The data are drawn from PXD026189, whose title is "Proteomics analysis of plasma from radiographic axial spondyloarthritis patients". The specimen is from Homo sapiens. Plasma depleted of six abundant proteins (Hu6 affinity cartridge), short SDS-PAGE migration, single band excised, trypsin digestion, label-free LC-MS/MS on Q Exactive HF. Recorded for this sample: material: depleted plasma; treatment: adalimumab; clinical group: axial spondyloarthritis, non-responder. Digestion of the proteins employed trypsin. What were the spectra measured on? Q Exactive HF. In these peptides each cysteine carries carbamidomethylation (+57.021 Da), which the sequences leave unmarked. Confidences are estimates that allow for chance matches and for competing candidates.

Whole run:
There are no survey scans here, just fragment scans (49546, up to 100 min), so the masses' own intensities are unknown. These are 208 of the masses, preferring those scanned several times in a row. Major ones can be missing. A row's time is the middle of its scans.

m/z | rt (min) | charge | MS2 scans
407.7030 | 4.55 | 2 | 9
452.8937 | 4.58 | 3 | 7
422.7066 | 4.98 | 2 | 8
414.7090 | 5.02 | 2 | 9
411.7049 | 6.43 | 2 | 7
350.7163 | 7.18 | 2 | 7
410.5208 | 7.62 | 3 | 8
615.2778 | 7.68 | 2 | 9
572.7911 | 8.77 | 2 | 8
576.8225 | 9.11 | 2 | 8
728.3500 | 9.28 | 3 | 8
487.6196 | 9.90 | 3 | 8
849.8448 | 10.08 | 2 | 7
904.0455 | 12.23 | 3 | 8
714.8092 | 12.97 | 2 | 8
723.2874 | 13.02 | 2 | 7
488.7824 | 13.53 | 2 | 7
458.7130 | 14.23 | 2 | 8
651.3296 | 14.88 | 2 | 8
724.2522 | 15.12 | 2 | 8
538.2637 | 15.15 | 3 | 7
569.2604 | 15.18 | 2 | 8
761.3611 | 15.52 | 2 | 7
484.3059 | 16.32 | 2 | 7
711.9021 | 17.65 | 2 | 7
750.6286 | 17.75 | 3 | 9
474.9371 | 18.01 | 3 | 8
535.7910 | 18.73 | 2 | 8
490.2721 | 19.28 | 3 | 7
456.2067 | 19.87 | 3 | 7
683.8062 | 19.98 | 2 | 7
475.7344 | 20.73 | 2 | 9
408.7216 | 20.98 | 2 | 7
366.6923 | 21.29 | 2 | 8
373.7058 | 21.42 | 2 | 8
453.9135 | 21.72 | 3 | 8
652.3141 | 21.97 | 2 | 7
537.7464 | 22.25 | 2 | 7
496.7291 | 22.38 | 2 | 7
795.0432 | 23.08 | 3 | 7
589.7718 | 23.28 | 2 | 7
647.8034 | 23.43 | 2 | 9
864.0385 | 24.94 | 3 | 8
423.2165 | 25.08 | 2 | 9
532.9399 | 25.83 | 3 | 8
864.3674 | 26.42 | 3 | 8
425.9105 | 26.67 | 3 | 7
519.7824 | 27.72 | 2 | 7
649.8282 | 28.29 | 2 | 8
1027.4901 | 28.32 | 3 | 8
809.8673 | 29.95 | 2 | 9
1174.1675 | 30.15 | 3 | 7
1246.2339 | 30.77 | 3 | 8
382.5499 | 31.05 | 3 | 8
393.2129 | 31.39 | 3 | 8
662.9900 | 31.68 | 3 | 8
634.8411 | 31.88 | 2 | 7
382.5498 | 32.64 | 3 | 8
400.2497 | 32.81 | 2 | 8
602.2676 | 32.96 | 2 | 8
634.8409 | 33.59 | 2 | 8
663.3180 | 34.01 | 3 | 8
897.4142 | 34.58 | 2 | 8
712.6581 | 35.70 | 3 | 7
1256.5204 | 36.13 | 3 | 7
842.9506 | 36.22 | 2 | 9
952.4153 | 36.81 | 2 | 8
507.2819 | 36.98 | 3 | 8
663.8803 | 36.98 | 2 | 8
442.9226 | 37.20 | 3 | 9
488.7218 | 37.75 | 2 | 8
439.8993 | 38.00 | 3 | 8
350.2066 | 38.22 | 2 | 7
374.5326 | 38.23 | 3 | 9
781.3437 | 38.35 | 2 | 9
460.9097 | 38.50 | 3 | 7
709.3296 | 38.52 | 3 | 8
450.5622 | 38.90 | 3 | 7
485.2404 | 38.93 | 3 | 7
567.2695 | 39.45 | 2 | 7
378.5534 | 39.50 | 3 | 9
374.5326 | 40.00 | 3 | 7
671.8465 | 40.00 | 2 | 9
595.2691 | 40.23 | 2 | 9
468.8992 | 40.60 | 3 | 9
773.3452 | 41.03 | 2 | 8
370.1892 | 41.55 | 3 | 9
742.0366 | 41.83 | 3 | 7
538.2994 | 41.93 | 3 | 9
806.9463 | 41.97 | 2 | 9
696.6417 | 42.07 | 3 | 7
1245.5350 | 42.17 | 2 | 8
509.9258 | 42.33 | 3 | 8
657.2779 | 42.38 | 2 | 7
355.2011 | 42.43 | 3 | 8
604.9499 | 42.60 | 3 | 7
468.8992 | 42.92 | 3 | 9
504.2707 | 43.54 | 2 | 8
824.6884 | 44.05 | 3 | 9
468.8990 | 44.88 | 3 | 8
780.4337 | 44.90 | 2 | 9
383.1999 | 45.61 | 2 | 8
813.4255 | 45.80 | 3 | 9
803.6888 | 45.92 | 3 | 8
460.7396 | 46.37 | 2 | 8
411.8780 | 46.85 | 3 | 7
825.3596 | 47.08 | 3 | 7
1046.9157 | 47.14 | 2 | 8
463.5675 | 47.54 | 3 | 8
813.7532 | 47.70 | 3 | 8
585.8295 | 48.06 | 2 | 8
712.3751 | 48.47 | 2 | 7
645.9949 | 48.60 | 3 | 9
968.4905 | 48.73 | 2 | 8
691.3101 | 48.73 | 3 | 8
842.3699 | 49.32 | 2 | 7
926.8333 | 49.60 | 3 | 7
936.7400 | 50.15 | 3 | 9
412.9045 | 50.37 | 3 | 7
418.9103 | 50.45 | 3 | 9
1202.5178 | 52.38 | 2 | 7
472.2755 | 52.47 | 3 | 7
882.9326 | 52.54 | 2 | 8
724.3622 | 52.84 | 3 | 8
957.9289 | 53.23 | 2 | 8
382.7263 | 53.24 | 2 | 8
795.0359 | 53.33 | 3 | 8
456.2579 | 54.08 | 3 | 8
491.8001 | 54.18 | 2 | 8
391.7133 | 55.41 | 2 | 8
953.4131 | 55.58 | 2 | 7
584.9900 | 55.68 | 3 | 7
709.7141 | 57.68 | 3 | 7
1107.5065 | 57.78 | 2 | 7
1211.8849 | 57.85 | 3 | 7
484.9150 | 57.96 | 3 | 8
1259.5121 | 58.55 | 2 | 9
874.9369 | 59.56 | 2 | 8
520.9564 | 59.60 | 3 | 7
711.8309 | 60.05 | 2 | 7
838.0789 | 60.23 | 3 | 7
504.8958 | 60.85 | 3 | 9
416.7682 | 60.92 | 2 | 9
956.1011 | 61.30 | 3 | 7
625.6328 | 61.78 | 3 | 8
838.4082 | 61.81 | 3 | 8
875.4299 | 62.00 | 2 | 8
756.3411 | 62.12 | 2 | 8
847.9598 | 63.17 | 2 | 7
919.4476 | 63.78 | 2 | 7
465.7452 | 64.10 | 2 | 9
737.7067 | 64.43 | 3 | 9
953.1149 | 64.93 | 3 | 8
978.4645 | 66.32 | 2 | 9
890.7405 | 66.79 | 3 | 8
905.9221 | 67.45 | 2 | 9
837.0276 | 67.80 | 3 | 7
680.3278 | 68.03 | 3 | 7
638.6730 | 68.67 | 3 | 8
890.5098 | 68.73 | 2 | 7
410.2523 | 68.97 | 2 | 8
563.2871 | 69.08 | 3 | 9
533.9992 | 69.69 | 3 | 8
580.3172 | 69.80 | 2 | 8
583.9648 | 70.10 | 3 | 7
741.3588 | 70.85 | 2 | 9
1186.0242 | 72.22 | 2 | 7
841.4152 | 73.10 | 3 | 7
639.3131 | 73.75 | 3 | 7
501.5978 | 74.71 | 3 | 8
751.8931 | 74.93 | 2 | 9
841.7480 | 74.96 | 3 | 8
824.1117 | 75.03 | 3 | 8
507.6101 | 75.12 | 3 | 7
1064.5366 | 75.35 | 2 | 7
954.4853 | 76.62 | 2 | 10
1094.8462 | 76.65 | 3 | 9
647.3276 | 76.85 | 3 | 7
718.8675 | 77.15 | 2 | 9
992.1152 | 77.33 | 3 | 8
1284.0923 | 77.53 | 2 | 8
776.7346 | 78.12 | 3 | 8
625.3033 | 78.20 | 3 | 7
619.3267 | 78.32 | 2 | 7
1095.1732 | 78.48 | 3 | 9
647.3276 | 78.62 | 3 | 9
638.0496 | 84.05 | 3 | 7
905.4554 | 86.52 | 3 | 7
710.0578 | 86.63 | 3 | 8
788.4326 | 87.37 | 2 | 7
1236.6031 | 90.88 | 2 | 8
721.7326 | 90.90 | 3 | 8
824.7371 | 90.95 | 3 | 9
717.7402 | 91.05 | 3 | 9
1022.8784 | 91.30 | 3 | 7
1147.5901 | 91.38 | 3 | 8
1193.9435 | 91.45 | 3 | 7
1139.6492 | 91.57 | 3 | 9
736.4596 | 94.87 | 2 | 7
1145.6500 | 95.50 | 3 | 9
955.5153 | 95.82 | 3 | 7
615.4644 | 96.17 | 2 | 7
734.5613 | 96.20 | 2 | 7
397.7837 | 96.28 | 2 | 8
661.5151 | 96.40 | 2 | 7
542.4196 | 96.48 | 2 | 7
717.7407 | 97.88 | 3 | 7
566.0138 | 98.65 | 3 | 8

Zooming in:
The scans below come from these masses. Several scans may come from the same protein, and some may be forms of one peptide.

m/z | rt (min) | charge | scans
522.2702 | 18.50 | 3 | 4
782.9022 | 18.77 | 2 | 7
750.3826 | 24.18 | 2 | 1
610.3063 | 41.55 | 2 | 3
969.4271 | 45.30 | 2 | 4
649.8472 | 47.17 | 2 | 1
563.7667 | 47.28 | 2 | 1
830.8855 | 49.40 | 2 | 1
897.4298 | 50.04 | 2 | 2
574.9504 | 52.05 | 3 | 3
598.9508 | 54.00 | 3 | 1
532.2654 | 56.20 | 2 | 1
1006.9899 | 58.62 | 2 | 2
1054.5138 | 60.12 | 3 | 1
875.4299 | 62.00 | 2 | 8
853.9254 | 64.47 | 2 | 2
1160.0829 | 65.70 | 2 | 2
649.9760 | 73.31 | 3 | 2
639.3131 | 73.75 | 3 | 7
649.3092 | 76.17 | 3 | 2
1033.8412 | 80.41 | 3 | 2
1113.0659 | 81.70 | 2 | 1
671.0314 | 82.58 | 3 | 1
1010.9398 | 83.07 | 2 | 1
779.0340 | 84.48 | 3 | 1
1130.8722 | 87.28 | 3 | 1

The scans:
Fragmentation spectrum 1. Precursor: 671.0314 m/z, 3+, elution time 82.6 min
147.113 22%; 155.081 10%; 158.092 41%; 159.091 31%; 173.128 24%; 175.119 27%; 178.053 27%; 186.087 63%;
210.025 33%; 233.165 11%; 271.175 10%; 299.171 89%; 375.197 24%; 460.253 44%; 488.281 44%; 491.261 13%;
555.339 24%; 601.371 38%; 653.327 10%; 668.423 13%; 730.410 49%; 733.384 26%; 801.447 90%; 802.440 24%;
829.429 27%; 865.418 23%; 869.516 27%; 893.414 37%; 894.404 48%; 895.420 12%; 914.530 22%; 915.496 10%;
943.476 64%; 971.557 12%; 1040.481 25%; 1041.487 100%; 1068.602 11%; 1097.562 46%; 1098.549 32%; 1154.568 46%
Peptide matches:
#1 RWLVLCN[+0.9840]PGLAEIIAER, fairly high
Protein: Glycogen phosphorylase, muscle form (PYGM, P00489, Oryctolagus cuniculus), a common contaminant
Fragment matches: y7 (801.447); b7 (943.476); y6 (730.410); b9 (1097.562); y4 (488.281); y1-17 (158.092); y5 (601.371); immonium W (159.091); y1 (175.119); b4 (555.339); y3 (375.197); y8 (914.530); b5 (668.423); y9 (971.557); y10 (1068.602); internal-PG (155.081)

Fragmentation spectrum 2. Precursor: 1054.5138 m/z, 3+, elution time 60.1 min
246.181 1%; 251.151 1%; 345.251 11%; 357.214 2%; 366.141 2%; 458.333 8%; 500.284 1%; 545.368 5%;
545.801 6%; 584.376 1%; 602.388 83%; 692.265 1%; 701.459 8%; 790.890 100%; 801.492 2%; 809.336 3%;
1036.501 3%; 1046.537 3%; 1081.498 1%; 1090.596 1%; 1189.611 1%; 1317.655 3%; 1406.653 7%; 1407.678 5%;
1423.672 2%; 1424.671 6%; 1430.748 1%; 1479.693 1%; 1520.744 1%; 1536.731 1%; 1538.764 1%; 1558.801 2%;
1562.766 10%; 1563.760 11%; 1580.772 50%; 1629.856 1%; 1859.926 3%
Peptide matches: no reliable match

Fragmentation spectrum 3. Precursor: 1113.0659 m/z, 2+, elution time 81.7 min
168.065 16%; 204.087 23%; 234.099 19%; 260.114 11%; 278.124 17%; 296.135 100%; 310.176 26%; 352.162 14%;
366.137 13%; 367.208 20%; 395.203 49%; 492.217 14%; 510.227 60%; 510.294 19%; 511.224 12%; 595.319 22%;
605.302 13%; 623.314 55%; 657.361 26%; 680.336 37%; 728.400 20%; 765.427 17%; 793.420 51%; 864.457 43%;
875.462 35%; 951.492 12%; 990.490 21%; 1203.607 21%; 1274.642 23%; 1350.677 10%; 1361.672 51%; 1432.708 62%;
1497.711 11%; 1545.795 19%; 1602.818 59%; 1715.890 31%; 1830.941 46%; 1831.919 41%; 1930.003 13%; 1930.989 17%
Peptide matches:
#1 GTHVDLGLASANVDFAFSLYK, high
Protein: Alpha-1-antichymotrypsin (SERPINA3, P01011)
Fragment matches: b3 (296.135); y13 (1432.708); b5 (510.227); y15 (1602.818); b6 (623.314); b8 (793.420); y12 (1361.672); b4 (395.203); y17 (1830.941); b9 (864.457); b7 (680.336); y7 (875.462); y16 (1715.890); y5 (657.361); y2 (310.176); y11 (1274.642); a6 (595.319); y10 (1203.607); y8 (990.490); a4 (367.208); y6 (728.400); y14 (1545.795); y4 (510.294); a8 (765.427); b3-18 (278.124); internal-HVD (352.162); b5-18 (492.217); b6-18 (605.302); y18 (1930.003); b10 (951.492); b15 (1497.711); b14 (1350.677)

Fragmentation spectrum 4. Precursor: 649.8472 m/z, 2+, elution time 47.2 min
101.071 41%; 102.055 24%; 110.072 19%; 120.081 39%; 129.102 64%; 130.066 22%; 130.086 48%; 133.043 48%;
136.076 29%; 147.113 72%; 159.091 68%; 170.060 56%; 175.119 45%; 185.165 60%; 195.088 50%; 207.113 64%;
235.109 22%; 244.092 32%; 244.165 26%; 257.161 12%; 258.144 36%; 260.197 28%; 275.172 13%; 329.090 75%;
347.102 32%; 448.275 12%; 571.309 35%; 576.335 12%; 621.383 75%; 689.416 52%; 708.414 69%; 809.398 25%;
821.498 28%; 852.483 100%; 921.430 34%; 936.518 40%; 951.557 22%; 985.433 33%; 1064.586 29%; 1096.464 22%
Peptide matches:
#1 SFQDLSPVIHR, high
Protein: Complement C4-B (C4B, P0C0L5)
Fragment matches: y5 (621.383); y6 (708.414); a2 (207.113); y1 (175.119); immonium Q (101.071); y8 (936.518); immonium F (120.081); y9 (1064.586); y7 (821.498); b2 (235.109); immonium H (110.072)

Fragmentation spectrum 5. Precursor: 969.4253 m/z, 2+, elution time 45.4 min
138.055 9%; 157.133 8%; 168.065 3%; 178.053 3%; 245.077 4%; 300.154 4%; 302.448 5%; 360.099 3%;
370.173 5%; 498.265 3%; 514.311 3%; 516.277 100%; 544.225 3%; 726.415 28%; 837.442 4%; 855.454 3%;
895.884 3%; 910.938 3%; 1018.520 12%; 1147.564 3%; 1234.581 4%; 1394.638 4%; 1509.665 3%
Peptide matches:
#1 AIDEDCSQ[+0.9840]YEPIPGSQK, high
Protein: Complement component C8 alpha chain (C8A, P07357)
Fragment matches: y5 (516.277); y7 (726.415); y9 (1018.520); a2 (157.133); internal-PGSQ (370.173); y11 (1234.581); b3 (300.154); internal-DE (245.077); y8-18 (837.442); y12 (1394.638); y5-18 (498.265); y10 (1147.564); y13 (1509.665); y8 (855.454); b5 (544.225)

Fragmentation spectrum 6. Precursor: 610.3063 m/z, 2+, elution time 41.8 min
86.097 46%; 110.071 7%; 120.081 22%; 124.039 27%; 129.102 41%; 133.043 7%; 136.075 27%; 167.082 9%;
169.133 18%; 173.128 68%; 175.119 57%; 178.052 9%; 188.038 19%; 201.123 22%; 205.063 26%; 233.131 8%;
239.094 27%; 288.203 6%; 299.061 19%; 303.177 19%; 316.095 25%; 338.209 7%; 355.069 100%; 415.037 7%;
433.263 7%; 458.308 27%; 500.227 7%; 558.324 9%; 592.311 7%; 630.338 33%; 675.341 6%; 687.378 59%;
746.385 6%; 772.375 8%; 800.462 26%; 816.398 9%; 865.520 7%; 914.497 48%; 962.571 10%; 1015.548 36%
Peptide matches:
#1 GM[+15.9949]TNINDGLLR, high
Protein: Inter-alpha-trypsin inhibitor heavy chain H3 (ITIH3, Q06033)
Fragment matches: y6 (687.378); y1 (175.119); y8 (914.497); immonium L/I (86.097); y9 (1015.548); y4 (458.308); y7 (800.462); b2 (205.063); y2 (288.203)

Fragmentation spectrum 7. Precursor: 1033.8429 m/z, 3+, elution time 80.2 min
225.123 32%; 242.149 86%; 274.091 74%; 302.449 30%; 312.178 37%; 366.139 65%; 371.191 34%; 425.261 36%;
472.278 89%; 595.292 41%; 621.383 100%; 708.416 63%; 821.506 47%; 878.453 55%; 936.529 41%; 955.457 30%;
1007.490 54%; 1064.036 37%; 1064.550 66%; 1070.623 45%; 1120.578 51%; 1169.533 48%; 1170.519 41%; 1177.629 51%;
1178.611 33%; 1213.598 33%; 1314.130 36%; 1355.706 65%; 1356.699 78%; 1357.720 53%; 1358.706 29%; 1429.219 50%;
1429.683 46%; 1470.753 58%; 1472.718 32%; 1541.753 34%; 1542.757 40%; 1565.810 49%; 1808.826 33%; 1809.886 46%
Peptide matches:
#1 LQETSNWLLSQQQ[+0.9840]ADGSFQDLSPVIHR picked at isotope +1, medium
#2 LQETSN[+0.9840]WLLSQQ[+0.9840]QADGSFQDLSPVIHR, very low
#3 LQETSN[+0.9840]WLLSQ[+0.9840]QQADGSFQDLSPVIHR, very low
Protein: Complement C4-B (C4B, P0C0L5)
Fragment matches for the leading candidate: y5 (621.383); b2 (242.149); y12+i (1356.699); y12 (1355.706); y6 (708.416); y13 (1470.753); y18(2+) (1007.490); y20(2+) (1120.578); y25(2+) (1429.219); y7 (821.506); y8 (936.529); y14+i (1542.757); y2 (312.178); y19(2+) (1064.036); y3 (425.261); y23(2+) (1314.130); y14 (1541.753); b3 (371.191); y21(2+) (1213.598); b2-17 (225.123); b8-17 (955.457)

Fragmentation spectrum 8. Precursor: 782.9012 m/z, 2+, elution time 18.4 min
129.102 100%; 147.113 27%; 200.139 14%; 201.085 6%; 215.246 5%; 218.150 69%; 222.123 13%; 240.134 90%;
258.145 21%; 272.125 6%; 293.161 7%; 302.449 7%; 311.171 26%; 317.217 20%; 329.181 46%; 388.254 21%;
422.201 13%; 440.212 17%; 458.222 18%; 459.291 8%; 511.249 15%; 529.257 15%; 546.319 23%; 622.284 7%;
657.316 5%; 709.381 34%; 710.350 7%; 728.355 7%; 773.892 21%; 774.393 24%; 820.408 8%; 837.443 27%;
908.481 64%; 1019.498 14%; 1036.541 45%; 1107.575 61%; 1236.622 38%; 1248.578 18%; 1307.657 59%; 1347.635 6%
Peptide matches:
#1 EKAEAQAQYSAAVAK, high
Protein: Inter-alpha-trypsin inhibitor heavy chain H4 (ITIH4, Q14624)
Fragment matches: y1-18 (129.102); b2-18 (240.134); y2 (218.150); y9 (908.481); y11 (1107.575); y13 (1307.657); b3 (329.181); y10 (1036.541); y12 (1236.622); y7 (709.381); y8 (837.443); y1 (147.113); b3-18 (311.171); p-17(2+) (774.393); y6 (546.319); y4 (388.254); p-18(2+) (773.892); b2 (258.145); y3 (317.217); b12 (1248.578); b4 (458.222); b4-18 (440.212); b5-18 (511.249); b5 (529.257); y2-18 (200.139); y8-17 (820.408); y5 (459.291); b7-18 (710.350); b7 (728.355); b13 (1347.635); internal-AE (201.085); internal-AEA (272.125); b6 (657.316)

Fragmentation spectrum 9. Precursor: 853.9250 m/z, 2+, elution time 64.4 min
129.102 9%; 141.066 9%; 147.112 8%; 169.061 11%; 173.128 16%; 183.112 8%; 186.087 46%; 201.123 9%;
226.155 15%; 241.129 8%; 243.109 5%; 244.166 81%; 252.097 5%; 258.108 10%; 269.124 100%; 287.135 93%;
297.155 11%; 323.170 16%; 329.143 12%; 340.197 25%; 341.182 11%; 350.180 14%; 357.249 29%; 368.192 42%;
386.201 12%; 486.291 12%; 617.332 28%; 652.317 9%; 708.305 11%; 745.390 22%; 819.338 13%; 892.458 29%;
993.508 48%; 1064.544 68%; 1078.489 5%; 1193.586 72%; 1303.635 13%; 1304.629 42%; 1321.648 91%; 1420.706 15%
Peptide matches:
#1 ANTVQEATFQMELPK, high
Protein: Inter-alpha-trypsin inhibitor heavy chain H4 (ITIH4, Q14624)
Fragment matches: b3-18 (269.124); b3 (287.135); y11 (1321.648); y2 (244.166); y10 (1193.586); y9 (1064.544); y8 (993.508); b2 (186.087); b4-18 (368.192); y7 (892.458); y3 (357.249); y5 (617.332); y6 (745.390); internal-TV-28 (173.128); y2-18 (226.155); y12 (1420.706); y11-18 (1303.635); b4 (386.201); y4 (486.291); internal-QEA (329.143); b2-17 (169.061); internal-QE (258.108); y1-18 (129.102); y11-18(2+) (652.317); internal-TV (201.123); internal-TV-18 (183.112); y1 (147.112)

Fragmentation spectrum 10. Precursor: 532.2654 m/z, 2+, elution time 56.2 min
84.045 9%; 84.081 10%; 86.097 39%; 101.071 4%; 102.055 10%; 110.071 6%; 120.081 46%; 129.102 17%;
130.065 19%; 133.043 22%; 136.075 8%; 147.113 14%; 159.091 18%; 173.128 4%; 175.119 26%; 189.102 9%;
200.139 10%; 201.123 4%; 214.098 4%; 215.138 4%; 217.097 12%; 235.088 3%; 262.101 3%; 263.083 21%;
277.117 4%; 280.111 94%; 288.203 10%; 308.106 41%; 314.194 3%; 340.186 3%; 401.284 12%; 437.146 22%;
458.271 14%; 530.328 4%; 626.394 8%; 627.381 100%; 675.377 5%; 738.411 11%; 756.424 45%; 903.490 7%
Peptide matches:
#1 CFEPQ[+0.9840]LLR, high
Protein: Coagulation factor XII (F12, P00748)
Fragment matches: y5 (627.381); a2 (280.111); immonium F (120.081); y6 (756.424); b2 (308.106); immonium L/I (86.097); y1 (175.119); a1 (133.043); b3 (437.146); y3 (401.284); y6-18 (738.411); immonium E (102.055); y2 (288.203); immonium E-18 (84.045); y7 (903.490); y4 (530.328); internal-FE (277.117); internal-PQ[+0.9840]L (340.186); y5(2+) (314.194)

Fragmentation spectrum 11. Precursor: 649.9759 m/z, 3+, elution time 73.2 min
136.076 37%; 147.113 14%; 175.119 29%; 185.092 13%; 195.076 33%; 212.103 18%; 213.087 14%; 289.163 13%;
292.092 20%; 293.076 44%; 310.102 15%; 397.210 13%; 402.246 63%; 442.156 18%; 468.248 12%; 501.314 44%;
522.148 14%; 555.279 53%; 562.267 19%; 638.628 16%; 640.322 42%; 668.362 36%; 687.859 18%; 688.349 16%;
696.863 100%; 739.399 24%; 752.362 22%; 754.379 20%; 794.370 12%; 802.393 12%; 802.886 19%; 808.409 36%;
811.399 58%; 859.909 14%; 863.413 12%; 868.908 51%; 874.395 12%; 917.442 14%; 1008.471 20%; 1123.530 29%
Peptide matches:
#1 NPDNDIRPW[+31.9898]CFVLNR, fairly high
Protein: Coagulation factor XII (F12, P00748)
Fragment matches: y10(2+) (696.863); y3 (402.246); y12(2+) (811.399); y13(2+) (868.908); y4 (501.314); y9(2+) (640.322); y6 (808.409); b2-17 (195.076); y1 (175.119); y8 (1123.530); y11(2+) (754.379); y12-17(2+) (802.886); y8(2+) (562.267); b2 (212.103); internal-PDND (442.156); y10-17(2+) (688.349); b3-17 (310.102); y13-18(2+) (859.909); internal-PD (213.087); y14(2+) (917.442); y2 (289.163); internal-PD-28 (185.092); y12-18(2+) (802.393)

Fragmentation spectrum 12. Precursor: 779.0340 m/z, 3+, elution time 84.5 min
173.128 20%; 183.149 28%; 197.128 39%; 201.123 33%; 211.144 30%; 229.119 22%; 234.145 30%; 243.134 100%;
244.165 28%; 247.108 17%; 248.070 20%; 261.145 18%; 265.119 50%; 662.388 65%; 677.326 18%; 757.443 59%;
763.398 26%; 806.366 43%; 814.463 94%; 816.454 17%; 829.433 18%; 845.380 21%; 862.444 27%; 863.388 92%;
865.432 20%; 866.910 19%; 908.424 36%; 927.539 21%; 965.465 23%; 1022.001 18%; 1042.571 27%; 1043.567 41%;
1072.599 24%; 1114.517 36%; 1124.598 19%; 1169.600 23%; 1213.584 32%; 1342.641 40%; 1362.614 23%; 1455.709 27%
Peptide matches:
#1 RLDYQ[+0.9840]EGPPGVEISCWSVEL, fairly high
Protein: Inter-alpha-trypsin inhibitor heavy chain H4 (ITIH4, Q14624)
Fragment matches: y2-18 (243.134); b7 (863.388); b6 (806.366); b12 (1342.641); b10 (1114.517); b11 (1213.584); b13 (1455.709); b7-18 (845.380); b5 (677.326); y2 (261.145)

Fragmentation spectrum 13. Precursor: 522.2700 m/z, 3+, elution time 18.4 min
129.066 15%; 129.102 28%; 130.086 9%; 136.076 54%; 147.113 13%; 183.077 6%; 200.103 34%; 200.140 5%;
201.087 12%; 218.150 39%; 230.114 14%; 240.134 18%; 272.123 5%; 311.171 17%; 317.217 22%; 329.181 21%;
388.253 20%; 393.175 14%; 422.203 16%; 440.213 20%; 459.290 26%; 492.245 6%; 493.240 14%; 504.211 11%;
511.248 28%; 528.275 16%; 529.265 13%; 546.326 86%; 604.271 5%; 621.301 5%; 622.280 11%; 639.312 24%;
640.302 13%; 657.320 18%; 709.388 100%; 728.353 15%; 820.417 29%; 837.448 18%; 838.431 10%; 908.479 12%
Same neutral mass as scan 8, in a different charge state and at about the same time. Recurring here: scan 8's y2, y3, y4, y5, y6, y7, y8 and y9.
Peptide matches:
#1 EKAEAQAQYSAAVAK, high
Protein: Inter-alpha-trypsin inhibitor heavy chain H4 (ITIH4, Q14624)
Fragment matches: y7 (709.388); y6 (546.326); immonium Y (136.076); y2 (218.150); internal-AQ (200.103); y8-17 (820.417); b5-18 (511.248); y1-18 (129.102); y5 (459.290); b6-18 (639.312); y3 (317.217); b3 (329.181); y4 (388.253); b4-18 (440.213); b6 (657.320); y8 (837.448); b2-18 (240.134); b3-18 (311.171); b7 (728.353); internal-SAA (230.114); internal-YSAA (393.175); b6-17 (640.302); y1 (147.113); b5 (529.265); internal-AE (201.087); y9 (908.479); y1-17 (130.086); internal-AE-18 (183.077); internal-AEA (272.123); y2-18 (200.140)

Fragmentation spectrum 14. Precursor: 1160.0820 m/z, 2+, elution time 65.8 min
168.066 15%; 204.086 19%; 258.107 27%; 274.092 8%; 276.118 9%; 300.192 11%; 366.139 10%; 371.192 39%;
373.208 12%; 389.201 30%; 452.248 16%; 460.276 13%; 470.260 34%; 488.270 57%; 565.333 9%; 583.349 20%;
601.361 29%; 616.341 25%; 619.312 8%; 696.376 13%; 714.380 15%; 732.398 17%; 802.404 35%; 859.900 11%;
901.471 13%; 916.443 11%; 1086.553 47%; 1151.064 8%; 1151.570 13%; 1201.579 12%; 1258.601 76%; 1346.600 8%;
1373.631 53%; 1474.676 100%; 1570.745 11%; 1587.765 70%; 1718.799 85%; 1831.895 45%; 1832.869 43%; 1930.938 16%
Peptide matches:
#1 STSIVIMLTDGDANVGESRPEK, high
Protein: Inter-alpha-trypsin inhibitor heavy chain H3 (ITIH3, Q06033)
Fragment matches: y14 (1474.676); y16 (1718.799); y12 (1258.601); y15 (1587.765); b5 (488.270); y13 (1373.631); y10 (1086.553); y17 (1831.895); b4-18 (371.192); y7 (802.404); b5-18 (470.260); b4 (389.201); b6 (601.361); b3-18 (258.107); y5 (616.341); b6-18 (583.349); b7 (732.398); y18 (1930.938); b7-18 (714.380); y8 (901.471); p-17(2+) (1151.570); a5 (460.276); y3 (373.208); y11 (1201.579); y15-17 (1570.745); internal-SIV (300.192); y17(2+) (916.443); y16(2+) (859.900); b3 (276.118); p-18(2+) (1151.064)

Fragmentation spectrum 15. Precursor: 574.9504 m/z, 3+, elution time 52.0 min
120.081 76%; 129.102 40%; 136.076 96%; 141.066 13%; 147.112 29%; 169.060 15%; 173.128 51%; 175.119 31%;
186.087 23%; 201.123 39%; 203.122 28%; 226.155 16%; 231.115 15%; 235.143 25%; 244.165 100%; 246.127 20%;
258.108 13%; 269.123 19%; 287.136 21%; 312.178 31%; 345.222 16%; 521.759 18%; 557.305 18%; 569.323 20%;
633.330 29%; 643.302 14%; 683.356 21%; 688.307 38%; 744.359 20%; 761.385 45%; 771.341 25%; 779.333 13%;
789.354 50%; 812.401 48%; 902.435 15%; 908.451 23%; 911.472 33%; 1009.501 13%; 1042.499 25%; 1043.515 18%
Compared with scan 9, the neutral mass is about 15.99 Da heavier. The peaks in common include scan 9's b2, b3, y1 and y2. Shifted by that mass: that scan's y5 to 633.330, y6 to 761.385, y7 to 908.451, y8 to 1009.501.
Peptide matches:
#1 ANTVQEATFQM[+15.9949]ELPK, high
Protein: Inter-alpha-trypsin inhibitor heavy chain H4 (ITIH4, Q14624)
Fragment matches: y2 (244.165); immonium F (120.081); y6 (761.385); y1-18 (129.102); y1 (147.112); y5 (633.330); y7 (908.451); b2 (186.087); b3 (287.136); y6-17 (744.359); b3-18 (269.123); y2-18 (226.155); b2-17 (169.060); b6 (643.302); y8 (1009.501)

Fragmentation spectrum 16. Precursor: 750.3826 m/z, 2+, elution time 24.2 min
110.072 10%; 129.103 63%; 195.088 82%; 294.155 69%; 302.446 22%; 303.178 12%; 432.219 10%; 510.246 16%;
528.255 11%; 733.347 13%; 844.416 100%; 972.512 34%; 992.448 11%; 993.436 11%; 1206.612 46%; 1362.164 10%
Peptide matches:
#1 GHVSFKPSLDQ[+0.9840]QR, fairly high
#2 GHVSFKPSLDQQ[+0.9840]R, very low
The fragments leave the site open.
Protein: Inter-alpha-trypsin inhibitor heavy chain H3 (ITIH3, Q06033)
Fragment matches for the leading candidate: y7 (844.416); b2 (195.088); b3 (294.155); y10 (1206.612); y8 (972.512); b5-18 (510.246); y2 (303.178); b5 (528.255); immonium H (110.072); y3 (432.219)

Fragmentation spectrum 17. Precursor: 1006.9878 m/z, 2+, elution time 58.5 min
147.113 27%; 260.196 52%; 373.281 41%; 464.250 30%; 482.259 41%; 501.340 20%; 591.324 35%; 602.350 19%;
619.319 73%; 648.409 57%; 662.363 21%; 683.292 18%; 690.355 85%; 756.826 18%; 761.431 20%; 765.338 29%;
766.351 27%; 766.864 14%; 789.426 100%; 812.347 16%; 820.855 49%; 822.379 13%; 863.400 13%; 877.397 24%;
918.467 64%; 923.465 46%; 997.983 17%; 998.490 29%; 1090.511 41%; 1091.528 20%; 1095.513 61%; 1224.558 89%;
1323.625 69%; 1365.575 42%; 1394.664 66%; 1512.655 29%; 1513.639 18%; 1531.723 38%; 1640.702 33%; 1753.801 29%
Peptide matches:
#1 [-17.0265]-QLKEHAVEGDCDFQLLK, high
Protein: Alpha-2-HS-glycoprotein (AHSG, P02765)
Fragment matches: b7 (789.426); y10 (1224.558); b6 (690.355); b5 (619.319); y11 (1323.625); y12 (1394.664); b8 (918.467); y9 (1095.513); y5 (648.409); y2 (260.196); b14(2+) (820.855); y7 (923.465); b12 (1365.575); y3 (373.281); b4 (482.259); b10 (1090.511); y13 (1531.723); a5 (591.324); b14 (1640.702); b4-18 (464.250); p-18(2+)+i (998.490); b13 (1512.655); b15 (1753.801); y1 (147.113); b15(2+) (877.397); a6 (662.363); a7 (761.431); y4 (501.340); b12(2+) (683.292); b13(2+) (756.826); p-18(2+) (997.983); b14-17(2+) (812.347); y14-17(2+) (822.379)

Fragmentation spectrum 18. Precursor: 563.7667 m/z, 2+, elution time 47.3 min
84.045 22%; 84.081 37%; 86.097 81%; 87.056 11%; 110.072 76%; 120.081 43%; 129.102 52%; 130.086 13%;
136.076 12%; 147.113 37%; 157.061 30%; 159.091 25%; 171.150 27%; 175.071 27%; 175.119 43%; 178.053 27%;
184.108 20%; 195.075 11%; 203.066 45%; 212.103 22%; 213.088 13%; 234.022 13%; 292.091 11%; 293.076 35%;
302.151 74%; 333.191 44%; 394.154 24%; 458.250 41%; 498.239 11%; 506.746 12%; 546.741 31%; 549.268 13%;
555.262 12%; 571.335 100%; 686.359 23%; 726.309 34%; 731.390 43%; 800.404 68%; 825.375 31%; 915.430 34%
Compared with scan 11, this peptide measures about 821.39 Da lighter. The peaks in common include scan 11's b2. Shifted by that mass, divided by the ion's charge: that scan's y8 to 302.151 (y2 here), y14(2+) to 506.746 (y8(2+) here).
Peptide matches:
#1 NPDNDIRPW, high
Protein: Coagulation factor XII (F12, P00748)
Fragment matches: y4 (571.335); immonium L/I (86.097); y2 (302.151); y6 (800.404); y3 (458.250); y7 (915.430); b7 (825.375); immonium W (159.091); y5 (686.359); b2 (212.103); a2 (184.108); internal-PD (213.088); y8(2+) (506.746); b2-17 (195.075); a1 (87.056)

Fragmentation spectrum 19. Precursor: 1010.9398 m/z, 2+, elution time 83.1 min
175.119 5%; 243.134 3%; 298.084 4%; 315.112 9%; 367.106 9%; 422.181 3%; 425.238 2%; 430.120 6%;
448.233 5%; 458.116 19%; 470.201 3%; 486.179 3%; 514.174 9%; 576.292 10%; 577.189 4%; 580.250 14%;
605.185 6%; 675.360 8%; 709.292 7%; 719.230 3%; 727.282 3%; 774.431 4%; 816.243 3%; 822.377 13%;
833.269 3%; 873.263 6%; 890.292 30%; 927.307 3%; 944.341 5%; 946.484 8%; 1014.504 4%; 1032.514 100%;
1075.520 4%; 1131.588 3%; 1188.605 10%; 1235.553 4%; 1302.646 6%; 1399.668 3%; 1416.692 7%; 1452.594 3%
Peptide matches: none found

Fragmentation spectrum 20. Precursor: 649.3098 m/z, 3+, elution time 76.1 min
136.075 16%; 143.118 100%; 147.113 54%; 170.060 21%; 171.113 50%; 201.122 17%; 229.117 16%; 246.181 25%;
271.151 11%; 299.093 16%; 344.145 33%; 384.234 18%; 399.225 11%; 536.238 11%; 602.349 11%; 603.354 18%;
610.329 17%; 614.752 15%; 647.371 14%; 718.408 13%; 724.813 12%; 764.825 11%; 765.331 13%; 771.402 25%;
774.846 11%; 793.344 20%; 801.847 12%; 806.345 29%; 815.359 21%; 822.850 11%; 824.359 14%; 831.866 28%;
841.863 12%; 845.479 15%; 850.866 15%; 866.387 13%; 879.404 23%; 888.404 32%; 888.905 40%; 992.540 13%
Peptide matches:
#1 AVLDVFEEGTEASAATAVK plus a potassium ion in place of a proton (+37.956 Da), site not determined, low
Protein: Alpha-1-antichymotrypsin (SERPINA3, P01011), if the peptide is right
Fragment matches: a2 (143.118); y1 (147.113); b2 (171.113); y17(2+)+i (888.905); y17(2+) (888.404); y16(2+) (831.866); y2 (246.181); y17-18(2+) (879.404); y4-17(2+) (201.122); internal-LD (229.117); y7 (647.371); y8 (718.408); y14(2+) (724.813); b4 (399.225)

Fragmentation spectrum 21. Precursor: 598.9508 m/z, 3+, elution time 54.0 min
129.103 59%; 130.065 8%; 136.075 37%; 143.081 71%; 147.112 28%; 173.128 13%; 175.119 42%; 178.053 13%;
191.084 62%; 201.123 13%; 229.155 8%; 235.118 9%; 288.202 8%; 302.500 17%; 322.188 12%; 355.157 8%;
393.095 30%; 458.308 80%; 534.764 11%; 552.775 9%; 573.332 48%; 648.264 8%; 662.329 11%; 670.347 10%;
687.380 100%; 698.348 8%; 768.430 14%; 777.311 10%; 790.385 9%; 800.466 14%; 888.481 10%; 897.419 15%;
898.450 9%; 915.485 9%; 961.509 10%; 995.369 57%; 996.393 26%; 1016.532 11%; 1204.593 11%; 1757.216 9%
Compared with scan 6, this peptide measures about 575.23 Da heavier. Recurring here: that scan's y1, y2, y4, y6 and y7.
Peptide matches:
#1 SMEDKGMTN[+0.9840]INDGLLR, high
Protein: Inter-alpha-trypsin inhibitor heavy chain H3 (ITIH3, Q06033)
Fragment matches: y6 (687.380); y4 (458.308); a2 (191.084); b9 (995.369); y5 (573.332); y1 (175.119); y7 (800.466); y11 (1204.593); y9 (1016.532); y6-17 (670.347); y8-17 (898.450); y8 (915.485); b6 (648.264); y2 (288.202)

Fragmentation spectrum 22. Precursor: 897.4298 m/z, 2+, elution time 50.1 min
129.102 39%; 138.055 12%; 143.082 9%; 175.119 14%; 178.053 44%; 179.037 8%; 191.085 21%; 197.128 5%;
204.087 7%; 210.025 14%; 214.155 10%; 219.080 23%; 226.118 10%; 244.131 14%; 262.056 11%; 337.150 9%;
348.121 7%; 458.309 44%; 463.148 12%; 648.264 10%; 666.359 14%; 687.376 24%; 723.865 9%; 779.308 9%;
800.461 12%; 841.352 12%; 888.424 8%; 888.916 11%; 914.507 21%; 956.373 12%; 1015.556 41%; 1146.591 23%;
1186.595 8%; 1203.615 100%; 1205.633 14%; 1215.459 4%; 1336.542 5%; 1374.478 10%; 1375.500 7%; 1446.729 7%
Against scan 21, this peptide measures about 0.99 Da lighter. The peaks in common include scan 21's b6, y1, y4, y6 and y7. Shifted by that mass: scan 21's y8 to 914.507, y9 to 1015.556, y11 to 1203.615.
Peptide matches:
#1 SMEDKGMTNINDGLLR, high
Protein: Inter-alpha-trypsin inhibitor heavy chain H3 (ITIH3, Q06033)
Fragment matches: y11 (1203.615); y4 (458.309); y9 (1015.556); y6 (687.376); b2 (219.080); y10 (1146.591); a2 (191.085); y8 (914.507); y1 (175.119); y12(2+) (666.359); internal-DK (244.131); y7 (800.461); b4 (463.148); p-17(2+) (888.916); b6 (648.264); b7 (779.308); y13(2+) (723.865); p-18(2+) (888.424); y11-17 (1186.595); b3 (348.121); y13 (1446.729); b12 (1336.542)

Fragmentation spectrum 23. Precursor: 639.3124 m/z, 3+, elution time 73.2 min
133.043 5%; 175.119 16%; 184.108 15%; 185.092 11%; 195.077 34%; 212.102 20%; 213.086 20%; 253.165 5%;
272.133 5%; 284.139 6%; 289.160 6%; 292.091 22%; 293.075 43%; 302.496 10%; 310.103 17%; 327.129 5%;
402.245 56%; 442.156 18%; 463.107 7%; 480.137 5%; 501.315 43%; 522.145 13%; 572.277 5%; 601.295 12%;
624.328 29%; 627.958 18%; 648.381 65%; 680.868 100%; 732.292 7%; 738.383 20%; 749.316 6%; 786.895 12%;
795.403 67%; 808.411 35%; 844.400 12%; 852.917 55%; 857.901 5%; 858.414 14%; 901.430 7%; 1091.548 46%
Against scan 11, the neutral mass is about 31.99 Da lighter. Shared peaks include that scan's b2, y1, y2, y3, y4 and y6. Moved by the same mass, divided by the ion's charge: that scan's y8 to 1091.548, y9(2+) to 624.328, y10(2+) to 680.868, y11(2+) to 738.383, y12(2+) to 795.403.
Peptide matches:
#1 NPDNDIRPWCFVLNR, high
Protein: Coagulation factor XII (F12, P00748)
Fragment matches: y10(2+) (680.868); y12(2+) (795.403); y5 (648.381); y3 (402.245); y13(2+) (852.917); y8 (1091.548); y4 (501.315); y6 (808.411); b2-17 (195.077); y9(2+) (624.328); y11(2+) (738.383); b2 (212.102); internal-PD (213.086); internal-PDND (442.156); b3-17 (310.103); y1 (175.119); a2 (184.108); y13-17(2+) (844.400); y14(3+) (601.295); y12-17(2+) (786.895); internal-PD-28 (185.092); internal-PW (284.139); y2 (289.160); b3 (327.129); y2-17 (272.133); immonium C(cam) (133.043)

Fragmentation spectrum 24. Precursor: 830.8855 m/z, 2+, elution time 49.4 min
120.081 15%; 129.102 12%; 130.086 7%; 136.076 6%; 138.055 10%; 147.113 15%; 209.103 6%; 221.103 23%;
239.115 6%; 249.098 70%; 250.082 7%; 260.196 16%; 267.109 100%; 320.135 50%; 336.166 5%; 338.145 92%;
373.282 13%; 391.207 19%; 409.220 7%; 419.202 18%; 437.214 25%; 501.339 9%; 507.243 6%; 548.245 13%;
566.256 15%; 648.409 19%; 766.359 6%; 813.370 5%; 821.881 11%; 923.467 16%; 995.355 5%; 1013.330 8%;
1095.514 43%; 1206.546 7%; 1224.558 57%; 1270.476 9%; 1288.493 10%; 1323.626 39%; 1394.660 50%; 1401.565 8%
Compared with scan 17, this peptide measures about 352.20 Da lighter. Shared peaks include that scan's y3, y4, y5, y7, y9, y10, y11 and y12. Shifted by that mass: scan 17's b5 to 267.109 (b2 here), b6 to 338.145 (b3 here), b7 to 437.214 (b4 here), b8 to 566.256 (b5 here), b14 to 1288.493 (b11 here).
Peptide matches:
#1 EHAVEGDCDFQLLK, high
Protein: Alpha-2-HS-glycoprotein (AHSG, P02765)
Fragment matches: b2 (267.109); b3 (338.145); b2-18 (249.098); y10 (1224.558); y12 (1394.660); b3-18 (320.135); y9 (1095.514); y11 (1323.626); b4 (437.214); y5 (648.409); b4-18 (419.202); y2 (260.196); y7 (923.467); y1 (147.113); b5 (566.256); immonium F (120.081); b5-18 (548.245); y3 (373.282); y1-18 (129.102); p-18(2+) (821.881); b11 (1288.493); b11-18 (1270.476); y4 (501.339); b12 (1401.565); y10-18 (1206.546); y1-17 (130.086); a4 (409.220); a2 (239.115); internal-HA (209.103); y13(2+) (766.359); b9-18 (995.355)

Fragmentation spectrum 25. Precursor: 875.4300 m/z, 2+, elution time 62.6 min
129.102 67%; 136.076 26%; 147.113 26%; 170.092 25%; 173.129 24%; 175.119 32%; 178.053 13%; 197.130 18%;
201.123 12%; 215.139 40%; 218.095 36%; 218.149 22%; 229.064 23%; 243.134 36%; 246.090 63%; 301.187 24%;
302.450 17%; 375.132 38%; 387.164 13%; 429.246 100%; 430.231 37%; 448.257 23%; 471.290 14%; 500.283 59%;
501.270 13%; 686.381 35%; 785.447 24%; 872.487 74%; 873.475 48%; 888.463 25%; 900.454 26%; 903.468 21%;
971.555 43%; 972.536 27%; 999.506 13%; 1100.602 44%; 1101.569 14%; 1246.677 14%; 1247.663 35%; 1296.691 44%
Peptide matches:
#1 NMEQFQ[+0.9840]VSVSVAPNAK, fairly high
Protein: Inter-alpha-trypsin inhibitor heavy chain H4 (ITIH4, Q14624)
Fragment matches: y4 (429.246); y9 (872.487); y1-18 (129.102); b2 (246.090); y5 (500.283); y11 (1100.602); y10 (971.555); b3 (375.132); a2 (218.095); y12 (1247.663); y7 (686.381); y1 (147.113); y8 (785.447); b2-17 (229.064); y2 (218.149); y2-17 (201.123)

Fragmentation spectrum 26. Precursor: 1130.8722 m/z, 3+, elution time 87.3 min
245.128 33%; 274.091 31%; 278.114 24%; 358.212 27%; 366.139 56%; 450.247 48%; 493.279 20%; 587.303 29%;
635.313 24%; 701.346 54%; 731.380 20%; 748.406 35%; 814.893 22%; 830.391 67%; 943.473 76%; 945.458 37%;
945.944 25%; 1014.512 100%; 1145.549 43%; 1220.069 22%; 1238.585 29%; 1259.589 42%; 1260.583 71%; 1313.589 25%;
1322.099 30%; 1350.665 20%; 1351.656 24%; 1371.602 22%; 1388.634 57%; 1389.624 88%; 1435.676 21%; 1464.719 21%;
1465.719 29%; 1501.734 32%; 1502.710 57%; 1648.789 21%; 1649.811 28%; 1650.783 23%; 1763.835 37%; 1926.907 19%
Peptide matches:
#1 FPLYNLGFGNN[+0.9840]LNYNFLENMALENHGFAR, low
#2 FPLYNLGFGN[+0.9840]NLNYNFLENMALENHGFAR, very low
#3 FPLYNLGFGNNLNYN[+0.9840]FLENMALENHGFAR, very low
#4 FPLYNLGFGNNLNYNFLEN[+0.9840]MALENHGFAR, very low
The fragments leave the site open.
Protein: Inter-alpha-trypsin inhibitor heavy chain H3 (ITIH3, Q06033)
Fragment matches for the leading candidate: y9 (1014.512); y8 (943.473); y7 (830.391); y12 (1388.634); y6 (701.346); y4 (450.247); y10 (1145.549); y11 (1259.589); b6 (748.406); b2 (245.128); y13 (1501.734); y23(2+) (1322.099); b13 (1465.719); y5 (587.303); b11 (1238.585); b3 (358.212); y23-17(2+) (1313.589); b5 (635.313); internal-YN (278.114); b12 (1351.656); y21(2+) (1220.069); y12-17 (1371.602); y14 (1648.789); y25(2+) (1435.676); b6-17 (731.380)

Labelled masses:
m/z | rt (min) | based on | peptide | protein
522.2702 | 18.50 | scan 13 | EKAEAQAQYSAAVAK | ITIH4
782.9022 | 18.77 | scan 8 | EKAEAQAQYSAAVAK | ITIH4
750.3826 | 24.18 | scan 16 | GHVSFKPSLDQ[+0.9840]QR (site uncertain) | ITIH3
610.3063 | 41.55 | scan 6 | GM[+15.9949]TNINDGLLR | ITIH3
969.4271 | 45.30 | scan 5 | AIDEDCSQ[+0.9840]YEPIPGSQK | C8A
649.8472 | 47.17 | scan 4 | SFQDLSPVIHR | C4B
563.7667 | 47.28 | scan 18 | NPDNDIRPW | F12
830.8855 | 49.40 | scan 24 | EHAVEGDCDFQLLK | AHSG
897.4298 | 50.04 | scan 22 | SMEDKGMTNINDGLLR | ITIH3
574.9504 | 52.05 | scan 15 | ANTVQEATFQM[+15.9949]ELPK | ITIH4
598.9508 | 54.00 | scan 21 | SMEDKGMTN[+0.9840]INDGLLR | ITIH3
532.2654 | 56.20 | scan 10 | CFEPQ[+0.9840]LLR | F12
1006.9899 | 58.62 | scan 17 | [-17.0265]-QLKEHAVEGDCDFQLLK | AHSG
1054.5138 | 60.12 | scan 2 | unknown | -
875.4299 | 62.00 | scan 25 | NMEQFQ[+0.9840]VSVSVAPNAK | ITIH4
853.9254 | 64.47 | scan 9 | ANTVQEATFQMELPK | ITIH4
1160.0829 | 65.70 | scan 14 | STSIVIMLTDGDANVGESRPEK | ITIH3
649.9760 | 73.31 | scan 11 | NPDNDIRPW[+31.9898]CFVLNR | F12
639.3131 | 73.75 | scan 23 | NPDNDIRPWCFVLNR | F12
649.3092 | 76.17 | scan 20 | AVLDVFEEGTEASAATAVK and a potassium ion in place of a proton (+37.956 Da), position not fixed by the fragments (only a guess) | SERPINA3, if the peptide is right
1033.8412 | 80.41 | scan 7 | LQETSNWLLSQQQ[+0.9840]ADGSFQDLSPVIHR picked at isotope +1 (modification uncertain) | C4B
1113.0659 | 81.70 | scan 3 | GTHVDLGLASANVDFAFSLYK | SERPINA3
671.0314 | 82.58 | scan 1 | RWLVLCN[+0.9840]PGLAEIIAER | PYGM of Oryctolagus cuniculus, a contaminant
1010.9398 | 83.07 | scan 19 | unknown | -
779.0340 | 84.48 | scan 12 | RLDYQ[+0.9840]EGPPGVEISCWSVEL | ITIH4
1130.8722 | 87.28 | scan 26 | FPLYNLGFGNN[+0.9840]LNYNFLENMALENHGFAR (site uncertain) | ITIH3

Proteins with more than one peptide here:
- Scans 4 and 7: 2 peptides of Complement C4-B (C4B, P0C0L5). These scans cover residues 1100-1126 of its 1744 residues.
- Scans 6, 14, 16, 21, 22 and 26: 5 peptides of Inter-alpha-trypsin inhibitor heavy chain H3 (ITIH3, Q06033). These scans cover residues 222-234, 353-368, 386-407 and 420-448 of its 890 residues.
- Scans 8, 9, 12, 13, 15 and 25: 4 peptides of Inter-alpha-trypsin inhibitor heavy chain H4 (ITIH4, Q14624). These scans cover residues 61-75, 97-111, 124-139 and 911-930 of its 930 residues.
- Scans 10, 11, 18 and 23: 3 peptides of Coagulation factor XII (F12, P00748). These scans cover residues 135-142 and 268-282 of its 615 residues.
- Scans 17 and 24: 2 peptides of Alpha-2-HS-glycoprotein (AHSG, P02765). These scans cover residues 104-120 of its 367 residues.